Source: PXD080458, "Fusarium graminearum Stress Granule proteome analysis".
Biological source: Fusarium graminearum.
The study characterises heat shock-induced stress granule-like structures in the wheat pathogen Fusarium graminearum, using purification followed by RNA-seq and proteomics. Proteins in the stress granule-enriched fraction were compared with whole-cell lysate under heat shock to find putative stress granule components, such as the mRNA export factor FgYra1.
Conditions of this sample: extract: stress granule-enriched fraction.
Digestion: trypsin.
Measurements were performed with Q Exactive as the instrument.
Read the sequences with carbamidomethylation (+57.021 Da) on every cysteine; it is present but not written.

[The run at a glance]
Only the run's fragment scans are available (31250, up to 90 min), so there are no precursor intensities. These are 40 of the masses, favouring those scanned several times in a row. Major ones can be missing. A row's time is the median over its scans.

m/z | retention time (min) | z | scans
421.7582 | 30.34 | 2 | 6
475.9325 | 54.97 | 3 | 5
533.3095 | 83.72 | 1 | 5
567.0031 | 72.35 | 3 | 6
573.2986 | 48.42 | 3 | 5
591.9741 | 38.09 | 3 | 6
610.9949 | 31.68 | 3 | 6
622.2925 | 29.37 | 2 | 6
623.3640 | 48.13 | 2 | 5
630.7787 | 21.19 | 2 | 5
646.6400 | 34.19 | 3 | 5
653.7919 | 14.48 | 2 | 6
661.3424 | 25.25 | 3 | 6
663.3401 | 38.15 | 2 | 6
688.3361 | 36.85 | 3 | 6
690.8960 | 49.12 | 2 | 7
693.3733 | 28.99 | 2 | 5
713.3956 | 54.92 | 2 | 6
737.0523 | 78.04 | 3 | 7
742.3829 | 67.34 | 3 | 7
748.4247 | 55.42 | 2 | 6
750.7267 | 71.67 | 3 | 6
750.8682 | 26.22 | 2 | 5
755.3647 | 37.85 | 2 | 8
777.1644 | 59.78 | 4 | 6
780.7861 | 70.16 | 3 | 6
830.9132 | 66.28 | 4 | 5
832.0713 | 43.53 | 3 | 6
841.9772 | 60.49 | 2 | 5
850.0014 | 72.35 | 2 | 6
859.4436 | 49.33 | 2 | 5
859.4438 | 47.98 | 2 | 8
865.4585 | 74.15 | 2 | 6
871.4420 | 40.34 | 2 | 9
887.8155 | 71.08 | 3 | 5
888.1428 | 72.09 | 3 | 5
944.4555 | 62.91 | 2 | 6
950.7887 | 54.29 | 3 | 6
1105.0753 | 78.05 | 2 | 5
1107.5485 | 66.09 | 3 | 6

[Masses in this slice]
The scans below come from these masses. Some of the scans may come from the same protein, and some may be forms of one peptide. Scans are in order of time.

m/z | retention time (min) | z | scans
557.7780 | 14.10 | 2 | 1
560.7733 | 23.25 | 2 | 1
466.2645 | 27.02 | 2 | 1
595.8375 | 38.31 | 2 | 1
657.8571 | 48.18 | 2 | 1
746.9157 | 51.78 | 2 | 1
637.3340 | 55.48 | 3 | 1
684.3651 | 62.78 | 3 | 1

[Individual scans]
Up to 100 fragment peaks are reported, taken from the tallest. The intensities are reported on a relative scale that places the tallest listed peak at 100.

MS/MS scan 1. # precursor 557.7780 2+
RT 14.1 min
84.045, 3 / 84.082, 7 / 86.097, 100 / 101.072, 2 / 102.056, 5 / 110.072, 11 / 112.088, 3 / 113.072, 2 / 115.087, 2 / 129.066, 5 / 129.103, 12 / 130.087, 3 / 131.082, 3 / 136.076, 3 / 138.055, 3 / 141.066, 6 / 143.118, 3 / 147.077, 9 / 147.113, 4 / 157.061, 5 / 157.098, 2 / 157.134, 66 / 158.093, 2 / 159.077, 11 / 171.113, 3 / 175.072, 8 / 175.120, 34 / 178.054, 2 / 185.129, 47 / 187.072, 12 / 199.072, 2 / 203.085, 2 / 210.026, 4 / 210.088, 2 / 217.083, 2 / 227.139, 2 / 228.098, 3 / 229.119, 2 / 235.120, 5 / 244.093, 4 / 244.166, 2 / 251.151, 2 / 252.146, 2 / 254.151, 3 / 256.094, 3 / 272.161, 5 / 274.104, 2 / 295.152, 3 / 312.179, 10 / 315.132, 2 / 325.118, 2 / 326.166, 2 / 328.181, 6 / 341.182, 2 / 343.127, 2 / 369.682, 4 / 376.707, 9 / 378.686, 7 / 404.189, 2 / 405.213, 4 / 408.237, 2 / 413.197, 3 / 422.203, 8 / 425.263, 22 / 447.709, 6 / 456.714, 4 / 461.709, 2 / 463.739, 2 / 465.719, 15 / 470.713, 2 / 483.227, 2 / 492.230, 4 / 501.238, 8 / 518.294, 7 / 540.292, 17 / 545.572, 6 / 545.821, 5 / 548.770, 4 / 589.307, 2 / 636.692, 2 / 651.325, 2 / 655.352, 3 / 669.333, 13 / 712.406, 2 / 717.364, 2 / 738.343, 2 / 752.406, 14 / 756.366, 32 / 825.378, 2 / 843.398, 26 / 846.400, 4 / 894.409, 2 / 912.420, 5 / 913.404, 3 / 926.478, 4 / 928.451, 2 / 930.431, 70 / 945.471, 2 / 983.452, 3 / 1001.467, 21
Possible sequences: {"LASSSEDLHR": "firm, 99%"}
Assigned peaks: 84.05 is E-H2O immonium; 86.10 is L/I immonium; 102.06 is E immonium; 110.07 is H immonium; 112.09 is R-NH3 immonium; 131.08 is internal AS-CO; 141.07 is internal AS-H2O; 147.08 is internal SS-CO; 157.06 is internal SS-H2O; 157.13 is a(2); 158.09 is y(1)-NH3; 159.08 is internal AS; 175.07 is internal SS; 175.12 is y(1); 185.13 is b(2); 199.07 is internal SE-H2O; 217.08 is internal SE; 229.12 is internal DL; 244.17 is a(3); 251.15 is internal LH; 254.15 is b(3)-H2O; 272.16 is b(3); 295.15 is y(2)-NH3; 312.18 is y(2); 326.17 is y(5)-H2O++; 341.18 is b(4)-H2O; 369.68 is y(6)-H2O++; 378.69 is y(6)++; 408.24 is y(3)-NH3; 413.20 is y(7)-H2O++; 422.20 is y(7)++; 425.26 is y(3); 456.71 is y(8)-H2O++; 465.72 is y(8)++; 492.23 is y(9)-H2O++; 501.24 is y(9)++; 540.29 is y(4); 548.77 is p-H2O++; 651.33 is y(5)-H2O; 669.33 is y(5); 756.37 is y(6); 843.40 is y(7); 912.42 is y(8)-H2O; 913.40 is y(8)-NH3; 930.43 is y(8); 983.45 is y(9)-H2O; 1001.47 is y(9)

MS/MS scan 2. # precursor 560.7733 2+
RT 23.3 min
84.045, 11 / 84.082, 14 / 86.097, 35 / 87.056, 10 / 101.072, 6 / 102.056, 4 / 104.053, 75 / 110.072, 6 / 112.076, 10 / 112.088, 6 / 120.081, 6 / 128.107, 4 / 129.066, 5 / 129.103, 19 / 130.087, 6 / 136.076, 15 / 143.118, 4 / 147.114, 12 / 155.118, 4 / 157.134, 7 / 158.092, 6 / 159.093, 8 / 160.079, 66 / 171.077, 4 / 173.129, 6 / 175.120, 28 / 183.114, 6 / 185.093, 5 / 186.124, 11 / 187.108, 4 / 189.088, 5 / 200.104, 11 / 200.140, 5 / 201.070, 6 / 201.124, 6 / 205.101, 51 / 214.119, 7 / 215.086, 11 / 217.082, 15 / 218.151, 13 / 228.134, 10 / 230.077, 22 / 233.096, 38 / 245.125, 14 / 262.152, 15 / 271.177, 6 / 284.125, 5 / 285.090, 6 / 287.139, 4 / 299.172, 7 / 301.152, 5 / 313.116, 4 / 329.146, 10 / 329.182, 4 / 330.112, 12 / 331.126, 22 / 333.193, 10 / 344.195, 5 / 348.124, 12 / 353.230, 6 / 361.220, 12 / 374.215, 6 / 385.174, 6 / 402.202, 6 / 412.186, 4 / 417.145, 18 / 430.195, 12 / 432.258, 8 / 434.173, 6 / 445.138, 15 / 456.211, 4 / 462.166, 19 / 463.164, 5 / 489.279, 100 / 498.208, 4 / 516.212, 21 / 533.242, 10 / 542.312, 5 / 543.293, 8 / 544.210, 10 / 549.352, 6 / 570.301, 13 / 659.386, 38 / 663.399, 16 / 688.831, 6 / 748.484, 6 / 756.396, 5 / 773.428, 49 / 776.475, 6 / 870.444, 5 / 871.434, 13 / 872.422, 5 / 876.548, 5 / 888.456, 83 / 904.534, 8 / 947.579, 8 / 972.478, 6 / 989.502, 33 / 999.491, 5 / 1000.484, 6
Possible sequences: {"MTDNVAGAVSR": "firm, 99%"}
Assigned peaks: 87.06 is N immonium; 101.07 is internal AG-CO; 104.05 is M immonium; 112.09 is R-NH3 immonium; 129.07 is internal AG; 158.09 is y(1)-NH3; 175.12 is y(1); 186.12 is internal NV-CO; 187.11 is internal VS; 189.09 is internal TD-CO; 200.10 is internal AGA; 205.10 is a(2); 214.12 is internal NV; 215.09 is b(2)-H2O; 217.08 is internal TD; 228.13 is internal VAG; 230.08 is internal DN; 233.10 is b(2); 245.13 is y(2)-NH3; 262.15 is y(2); 299.17 is internal VAGA; 313.12 is internal TDN-H2O; 329.15 is internal DNV; 330.11 is b(3)-H2O; 331.13 is internal TDN; 344.20 is y(3)-NH3; 348.12 is b(3); 361.22 is y(3); 430.20 is internal TDNV; 432.26 is y(4); 434.17 is a(4); 445.14 is b(4)-NH3; 462.17 is b(4); 489.28 is y(5); 542.31 is y(6)-H2O; 543.29 is y(6)-NH3; 544.21 is b(5)-NH3; 659.39 is y(7); 756.40 is y(8)-NH3; 773.43 is y(8); 870.44 is y(9)-H2O; 871.43 is y(9)-NH3; 888.46 is y(9); 972.48 is y(10)-NH3; 989.50 is y(10)

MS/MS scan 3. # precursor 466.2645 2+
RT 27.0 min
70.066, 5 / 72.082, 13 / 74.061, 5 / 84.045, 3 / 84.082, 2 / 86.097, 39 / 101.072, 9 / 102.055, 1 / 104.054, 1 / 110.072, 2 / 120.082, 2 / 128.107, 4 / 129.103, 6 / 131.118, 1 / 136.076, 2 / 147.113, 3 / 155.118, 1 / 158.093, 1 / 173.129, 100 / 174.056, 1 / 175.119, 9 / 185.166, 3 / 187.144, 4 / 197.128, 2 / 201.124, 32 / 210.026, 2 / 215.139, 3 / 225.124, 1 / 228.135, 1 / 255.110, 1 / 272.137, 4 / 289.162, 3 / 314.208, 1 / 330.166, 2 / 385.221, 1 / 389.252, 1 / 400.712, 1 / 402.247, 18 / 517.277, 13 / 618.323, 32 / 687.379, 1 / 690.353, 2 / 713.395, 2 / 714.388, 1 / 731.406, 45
Possible sequences: {"TVITDINR": "firm, 99%"}
Assigned peaks: 72.08 is V immonium; 74.06 is a(1); 86.10 is L/I immonium; 158.09 is y(1)-NH3; 173.13 is a(2); 175.12 is y(1); 187.14 is internal IT-CO; 197.13 is internal IT-H2O; 201.12 is b(2); 215.14 is internal IT; 228.14 is internal IN; 272.14 is y(2)-NH3; 289.16 is y(2); 314.21 is b(3); 330.17 is internal ITD; 385.22 is y(3)-NH3; 402.25 is y(3); 517.28 is y(4); 618.32 is y(5); 713.40 is y(6)-H2O; 731.41 is y(6)

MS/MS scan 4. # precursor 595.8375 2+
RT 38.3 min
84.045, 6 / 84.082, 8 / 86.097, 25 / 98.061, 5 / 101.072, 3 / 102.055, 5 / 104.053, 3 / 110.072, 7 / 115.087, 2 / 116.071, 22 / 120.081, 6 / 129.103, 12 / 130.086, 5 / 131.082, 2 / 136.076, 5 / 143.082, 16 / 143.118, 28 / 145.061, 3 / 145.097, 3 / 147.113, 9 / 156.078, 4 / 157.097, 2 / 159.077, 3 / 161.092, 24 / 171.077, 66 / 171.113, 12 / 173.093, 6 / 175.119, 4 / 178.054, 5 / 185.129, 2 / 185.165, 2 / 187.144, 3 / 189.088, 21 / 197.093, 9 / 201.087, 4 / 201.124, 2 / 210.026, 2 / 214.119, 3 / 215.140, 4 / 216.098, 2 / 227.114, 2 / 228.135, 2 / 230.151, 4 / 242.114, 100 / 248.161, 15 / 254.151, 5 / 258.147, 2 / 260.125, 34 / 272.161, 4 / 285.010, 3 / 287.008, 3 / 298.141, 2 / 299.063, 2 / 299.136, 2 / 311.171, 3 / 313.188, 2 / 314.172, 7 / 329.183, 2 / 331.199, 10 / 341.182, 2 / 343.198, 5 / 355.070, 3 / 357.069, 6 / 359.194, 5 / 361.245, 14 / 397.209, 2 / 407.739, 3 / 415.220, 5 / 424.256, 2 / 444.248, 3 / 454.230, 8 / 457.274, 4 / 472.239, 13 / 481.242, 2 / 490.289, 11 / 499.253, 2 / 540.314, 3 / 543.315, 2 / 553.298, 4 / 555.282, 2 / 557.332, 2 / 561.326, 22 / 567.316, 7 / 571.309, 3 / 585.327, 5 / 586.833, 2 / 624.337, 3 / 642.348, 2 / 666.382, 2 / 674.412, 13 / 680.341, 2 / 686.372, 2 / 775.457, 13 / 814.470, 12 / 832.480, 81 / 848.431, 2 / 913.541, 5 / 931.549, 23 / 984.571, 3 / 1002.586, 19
Possible sequences: {"STAVGTIAEITK": "firm, 99%"}
Assigned peaks: 84.05 is E-H2O immonium; 84.08 is K-NH3 immonium; 86.10 is L/I immonium; 102.06 is E immonium; 129.10 is y(1)-H2O; 130.09 is y(1)-NH3; 131.08 is internal GT-CO; 143.12 is internal AV-CO; 145.10 is internal TA-CO; 147.11 is y(1); 157.10 is internal VG; 159.08 is internal GT; 161.09 is a(2); 171.08 is b(2)-H2O; 171.11 is internal AV; 173.09 is internal TA; 185.13 is internal IA; 187.14 is internal TI-CO; 189.09 is b(2); 201.09 is internal AE; 215.14 is internal TI; 228.14 is internal AVG; 230.15 is y(2)-H2O; 242.11 is b(3)-H2O; 248.16 is y(2); 254.15 is internal TAV-H2O; 258.15 is internal VGT; 260.13 is b(3); 272.16 is internal TAV; 314.17 is internal IAE; 329.18 is internal TAVG; 331.20 is a(4); 341.18 is b(4)-H2O; 343.20 is internal GTIA; 359.19 is b(4); 361.25 is y(3); 407.74 is y(8)-H2O++; 415.22 is internal TIAE; 457.27 is y(9)-H2O++; 490.29 is y(4); 499.25 is b(6)-H2O; 543.32 is y(5)-H2O; 561.33 is y(5); 586.83 is p-H2O++; 674.41 is y(6); 775.46 is y(7); 814.47 is y(8)-H2O; 832.48 is y(8); 913.54 is y(9)-H2O; 931.55 is y(9); 984.57 is y(10)-H2O; 1002.59 is y(10)

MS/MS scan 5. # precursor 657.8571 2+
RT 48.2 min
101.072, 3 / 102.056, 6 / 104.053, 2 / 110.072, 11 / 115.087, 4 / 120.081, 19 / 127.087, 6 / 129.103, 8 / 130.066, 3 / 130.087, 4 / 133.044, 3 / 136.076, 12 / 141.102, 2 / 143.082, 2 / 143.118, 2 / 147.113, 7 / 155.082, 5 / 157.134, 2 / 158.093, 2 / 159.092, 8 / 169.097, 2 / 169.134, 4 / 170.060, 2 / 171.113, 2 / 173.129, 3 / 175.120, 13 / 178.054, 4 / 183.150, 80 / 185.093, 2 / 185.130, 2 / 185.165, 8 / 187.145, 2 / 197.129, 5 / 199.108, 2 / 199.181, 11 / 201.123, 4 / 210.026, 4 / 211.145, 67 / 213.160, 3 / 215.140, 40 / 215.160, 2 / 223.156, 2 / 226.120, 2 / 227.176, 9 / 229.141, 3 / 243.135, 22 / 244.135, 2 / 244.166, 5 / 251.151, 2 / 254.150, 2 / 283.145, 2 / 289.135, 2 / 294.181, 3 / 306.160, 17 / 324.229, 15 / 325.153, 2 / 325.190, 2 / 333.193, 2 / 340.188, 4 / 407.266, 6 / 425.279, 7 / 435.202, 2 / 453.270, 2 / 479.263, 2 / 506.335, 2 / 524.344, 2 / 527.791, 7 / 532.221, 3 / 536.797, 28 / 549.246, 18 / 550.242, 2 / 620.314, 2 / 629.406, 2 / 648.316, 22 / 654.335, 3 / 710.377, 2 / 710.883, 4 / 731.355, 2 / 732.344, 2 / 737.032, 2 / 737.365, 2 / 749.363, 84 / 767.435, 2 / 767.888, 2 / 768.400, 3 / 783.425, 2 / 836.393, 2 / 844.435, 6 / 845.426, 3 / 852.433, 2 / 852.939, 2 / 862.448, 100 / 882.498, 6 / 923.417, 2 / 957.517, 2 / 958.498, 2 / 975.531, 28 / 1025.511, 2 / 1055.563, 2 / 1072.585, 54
Possible sequences: {"LEPLLTVNEMR": "firm, 99%"}
Assigned peaks: 102.06 is E immonium; 104.05 is M immonium; 158.09 is y(1)-NH3; 173.13 is internal TV-CO; 175.12 is y(1); 183.15 is internal PL-CO; 199.18 is internal LL-CO; 201.12 is internal TV; 211.15 is internal PL; 215.14 is a(2); 227.18 is internal LL; 243.14 is b(2); 289.14 is y(2)-NH3; 306.16 is y(2); 324.23 is internal PLL; 340.19 is b(3); 425.28 is a(4); 435.20 is y(3); 453.27 is b(4); 479.26 is y(8)-H2O++; 524.34 is internal PLLTV; 527.79 is y(9)-H2O++; 532.22 is y(4)-NH3; 536.80 is y(9)++; 549.25 is y(4); 648.32 is y(5); 731.36 is y(6)-H2O; 749.36 is y(6); 844.44 is y(7)-H2O; 845.43 is y(7)-NH3; 862.45 is y(7); 957.52 is y(8)-H2O; 958.50 is y(8)-NH3; 975.53 is y(8); 1055.56 is y(9)-NH3; 1072.59 is y(9)

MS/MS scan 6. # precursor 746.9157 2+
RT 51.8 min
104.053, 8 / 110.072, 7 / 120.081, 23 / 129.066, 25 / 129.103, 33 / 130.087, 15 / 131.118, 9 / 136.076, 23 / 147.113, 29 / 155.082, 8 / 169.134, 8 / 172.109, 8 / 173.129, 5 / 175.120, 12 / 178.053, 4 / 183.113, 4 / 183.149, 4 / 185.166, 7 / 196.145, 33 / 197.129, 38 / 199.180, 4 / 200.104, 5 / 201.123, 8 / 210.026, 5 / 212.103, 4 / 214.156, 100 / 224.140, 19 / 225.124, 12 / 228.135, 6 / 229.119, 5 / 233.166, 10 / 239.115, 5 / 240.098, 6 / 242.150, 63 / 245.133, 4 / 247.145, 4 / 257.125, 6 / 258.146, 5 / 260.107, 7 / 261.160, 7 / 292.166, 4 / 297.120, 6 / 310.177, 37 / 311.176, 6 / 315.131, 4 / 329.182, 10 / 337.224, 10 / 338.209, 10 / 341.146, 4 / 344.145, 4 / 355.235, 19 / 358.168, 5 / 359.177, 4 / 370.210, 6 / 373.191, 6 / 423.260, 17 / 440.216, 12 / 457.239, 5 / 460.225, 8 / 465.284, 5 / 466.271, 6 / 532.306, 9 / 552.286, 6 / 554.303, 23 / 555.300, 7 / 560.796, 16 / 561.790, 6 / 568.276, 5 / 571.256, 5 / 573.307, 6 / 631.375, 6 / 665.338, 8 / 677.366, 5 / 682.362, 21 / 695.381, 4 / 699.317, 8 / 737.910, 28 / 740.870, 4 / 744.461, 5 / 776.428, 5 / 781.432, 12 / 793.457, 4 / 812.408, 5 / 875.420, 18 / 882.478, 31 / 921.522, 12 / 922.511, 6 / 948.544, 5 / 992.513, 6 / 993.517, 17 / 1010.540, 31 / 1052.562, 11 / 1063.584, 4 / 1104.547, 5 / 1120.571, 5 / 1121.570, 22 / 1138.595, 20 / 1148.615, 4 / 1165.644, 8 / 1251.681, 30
Possible sequences: {"QILQQTVQMLYK": "firm, 99%"}
Assigned peaks: 104.05 is M immonium; 129.10 is y(1)-H2O; 130.09 is y(1)-NH3; 136.08 is Y immonium; 147.11 is y(1); 173.13 is internal TV-CO; 183.11 is internal TV-H2O; 201.12 is internal TV; 214.16 is a(2); 224.14 is b(2)-H2O; 225.12 is b(2)-NH3; 228.14 is internal VQ; 242.15 is b(2); 245.13 is internal ML; 257.13 is internal QQ; 260.11 is internal QM; 292.17 is y(2)-H2O; 310.18 is y(2); 329.18 is internal QTV; 337.22 is b(3)-H2O; 338.21 is b(3)-NH3; 355.24 is b(3); 359.18 is internal VQM; 370.21 is internal LQQ; 373.19 is internal QML; 423.26 is y(3); 457.24 is internal QQTV; 460.23 is internal TVQM; 465.28 is b(4)-H2O; 466.27 is b(4)-NH3; 554.30 is y(4); 560.80 is y(9)-H2O++; 665.34 is y(5)-NH3; 682.36 is y(5); 695.38 is b(6)-NH3; 737.91 is p-H2O++; 781.43 is y(6); 793.46 is b(7)-H2O; 882.48 is y(7); 921.52 is b(8)-H2O; 922.51 is b(8)-NH3; 993.52 is y(8)-NH3; 1010.54 is y(8); 1052.56 is b(9)-H2O; 1121.57 is y(9)-NH3; 1138.60 is y(9); 1165.64 is b(10)-H2O; 1251.68 is y(10)

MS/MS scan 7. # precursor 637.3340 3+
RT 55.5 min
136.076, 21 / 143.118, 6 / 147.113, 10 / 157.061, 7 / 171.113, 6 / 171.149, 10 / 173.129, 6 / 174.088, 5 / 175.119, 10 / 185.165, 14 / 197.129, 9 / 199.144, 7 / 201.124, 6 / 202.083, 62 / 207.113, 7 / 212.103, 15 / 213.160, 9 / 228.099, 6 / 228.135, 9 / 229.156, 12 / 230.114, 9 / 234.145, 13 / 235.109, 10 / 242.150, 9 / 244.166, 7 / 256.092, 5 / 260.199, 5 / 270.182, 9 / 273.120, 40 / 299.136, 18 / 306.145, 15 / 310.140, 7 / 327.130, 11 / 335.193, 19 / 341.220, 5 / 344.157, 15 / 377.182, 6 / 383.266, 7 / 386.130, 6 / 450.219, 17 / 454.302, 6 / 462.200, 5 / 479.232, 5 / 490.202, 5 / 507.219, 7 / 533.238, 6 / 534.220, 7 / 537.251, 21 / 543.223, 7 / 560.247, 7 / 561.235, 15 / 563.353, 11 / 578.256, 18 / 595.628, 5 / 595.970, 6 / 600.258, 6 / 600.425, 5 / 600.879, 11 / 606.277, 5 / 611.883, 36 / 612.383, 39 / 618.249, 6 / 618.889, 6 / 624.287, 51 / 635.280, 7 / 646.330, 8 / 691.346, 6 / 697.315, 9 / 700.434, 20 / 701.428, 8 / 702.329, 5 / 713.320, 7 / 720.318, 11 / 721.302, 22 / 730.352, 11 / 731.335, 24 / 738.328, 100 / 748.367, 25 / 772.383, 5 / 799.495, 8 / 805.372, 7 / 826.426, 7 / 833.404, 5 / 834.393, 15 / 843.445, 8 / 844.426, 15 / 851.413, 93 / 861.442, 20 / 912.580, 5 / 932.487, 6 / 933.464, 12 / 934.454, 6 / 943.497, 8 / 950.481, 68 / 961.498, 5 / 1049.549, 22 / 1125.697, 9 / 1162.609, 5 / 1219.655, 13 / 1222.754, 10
Possible sequences: {"SNAAYAIGLVVLNSSDTSK": "firm, 99%"}
Assigned peaks: 136.08 is Y immonium; 143.12 is internal IG-CO; 147.11 is y(1); 171.11 is internal IG; 171.15 is internal VV-CO; 174.09 is a(2); 185.17 is internal LV-CO; 199.14 is internal VV; 202.08 is b(2); 207.11 is internal AY-CO; 213.16 is internal LV; 228.14 is internal LN; 234.15 is y(2); 235.11 is internal AY; 242.15 is internal AIG; 256.09 is b(3)-NH3; 270.18 is internal GLV; 273.12 is b(3); 306.15 is internal AAY; 327.13 is b(4)-NH3; 335.19 is y(3); 344.16 is b(4); 377.18 is internal AAYA; 383.27 is internal IGLV; 450.22 is y(4); 507.22 is b(5); 537.25 is y(5); 560.25 is b(6)-H2O; 561.24 is b(6)-NH3; 578.26 is b(6); 606.28 is y(6)-H2O; 624.29 is y(6); 691.35 is b(7); 720.32 is y(7)-H2O; 721.30 is y(7)-NH3; 730.35 is b(8)-H2O; 731.34 is b(8)-NH3; 738.33 is y(7); 748.37 is b(8); 833.40 is y(8)-H2O; 834.39 is y(8)-NH3; 843.45 is b(9)-H2O; 844.43 is b(9)-NH3; 851.41 is y(8); 861.44 is b(9); 933.46 is y(9)-NH3; 943.50 is b(10)-NH3; 950.48 is y(9); 1049.55 is y(10); 1219.66 is y(12)

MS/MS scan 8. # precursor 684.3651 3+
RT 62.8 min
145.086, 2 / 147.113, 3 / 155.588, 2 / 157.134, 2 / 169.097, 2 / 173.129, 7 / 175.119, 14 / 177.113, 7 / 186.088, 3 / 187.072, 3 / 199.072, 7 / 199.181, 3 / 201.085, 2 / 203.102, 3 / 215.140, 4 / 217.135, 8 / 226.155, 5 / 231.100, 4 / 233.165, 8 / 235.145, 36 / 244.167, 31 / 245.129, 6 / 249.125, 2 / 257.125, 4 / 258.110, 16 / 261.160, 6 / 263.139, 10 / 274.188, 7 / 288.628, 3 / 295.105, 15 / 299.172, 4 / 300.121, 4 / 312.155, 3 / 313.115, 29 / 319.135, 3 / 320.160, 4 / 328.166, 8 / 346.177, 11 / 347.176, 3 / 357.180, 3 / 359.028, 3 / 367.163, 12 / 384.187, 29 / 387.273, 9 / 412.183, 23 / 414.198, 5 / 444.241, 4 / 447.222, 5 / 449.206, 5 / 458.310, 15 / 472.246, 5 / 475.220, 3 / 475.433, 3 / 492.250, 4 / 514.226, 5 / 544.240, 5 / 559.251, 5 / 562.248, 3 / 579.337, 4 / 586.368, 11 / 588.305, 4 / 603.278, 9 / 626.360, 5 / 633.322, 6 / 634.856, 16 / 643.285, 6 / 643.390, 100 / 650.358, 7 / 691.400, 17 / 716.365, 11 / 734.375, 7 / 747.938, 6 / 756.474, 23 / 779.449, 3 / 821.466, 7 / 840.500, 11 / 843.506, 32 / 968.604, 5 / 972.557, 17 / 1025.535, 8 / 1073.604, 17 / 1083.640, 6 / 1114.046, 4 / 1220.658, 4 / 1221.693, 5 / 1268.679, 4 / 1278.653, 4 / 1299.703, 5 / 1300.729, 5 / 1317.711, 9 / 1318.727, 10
Possible sequences: {"YVGEAITPFTESLGQALVR": "firm, 99%"}
Assigned peaks: 175.12 is y(1); 186.09 is internal GQ; 187.07 is internal GE; 203.10 is internal TE-CO; 215.14 is internal IT; 231.10 is internal TE; 235.15 is a(2); 245.13 is b(2)-H2O; 249.13 is internal FT; 257.13 is internal GQA; 258.11 is internal GEA; 263.14 is b(2); 274.19 is y(2); 299.17 is internal LGQ; 320.16 is b(3); 328.17 is internal TPF-H2O; 346.18 is internal TPF; 357.18 is internal VGEA; 387.27 is y(3); 447.22 is internal TPFT; 449.21 is b(4); 458.31 is y(4); 475.22 is internal PFTE; 562.25 is internal PFTES; 586.37 is y(5); 626.36 is y(6)-NH3; 633.32 is b(6); 643.39 is y(6); 650.36 is y(12)-H2O++; 716.37 is b(7)-H2O; 734.38 is b(7); 756.47 is y(7); 843.51 is y(8); 972.56 is y(9); 1073.60 is y(10); 1220.66 is y(11); 1299.70 is y(12)-H2O; 1317.71 is y(12)

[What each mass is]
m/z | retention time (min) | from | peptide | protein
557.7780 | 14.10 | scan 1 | LASSSEDLHR | Importin N-terminal domain-containing protein (A0A2H3HRP9)
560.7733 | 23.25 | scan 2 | MTDNVAGAVSR | Importin N-terminal domain-containing protein (A0A2H3HRP9)
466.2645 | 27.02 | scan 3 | TVITDINR | Importin N-terminal domain-containing protein (A0A2H3HRP9)
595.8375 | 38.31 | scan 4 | STAVGTIAEITK | Importin N-terminal domain-containing protein (A0A2H3HRP9)
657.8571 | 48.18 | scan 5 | LEPLLTVNEMR | Importin N-terminal domain-containing protein (A0A2H3HRP9)
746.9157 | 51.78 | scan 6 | QILQQTVQMLYK | Importin N-terminal domain-containing protein (A0A2H3HRP9)
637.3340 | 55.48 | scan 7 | SNAAYAIGLVVLNSSDTSK | Importin N-terminal domain-containing protein (A0A2H3HRP9)
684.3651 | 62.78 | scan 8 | YVGEAITPFTESLGQALVR | Importin N-terminal domain-containing protein (A0A2H3HRP9)

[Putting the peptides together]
- Scans 1, 2, 3, 4, 5, 6, 7 and 8: 8 peptides of Importin N-terminal domain-containing protein (FUG_LOCUS511625, A0A2H3HRP9, Gibberella zeae). These scans cover residues 790-797, 892-932, 943-961, 973-994 and 1071-1082 of its 1101 residues.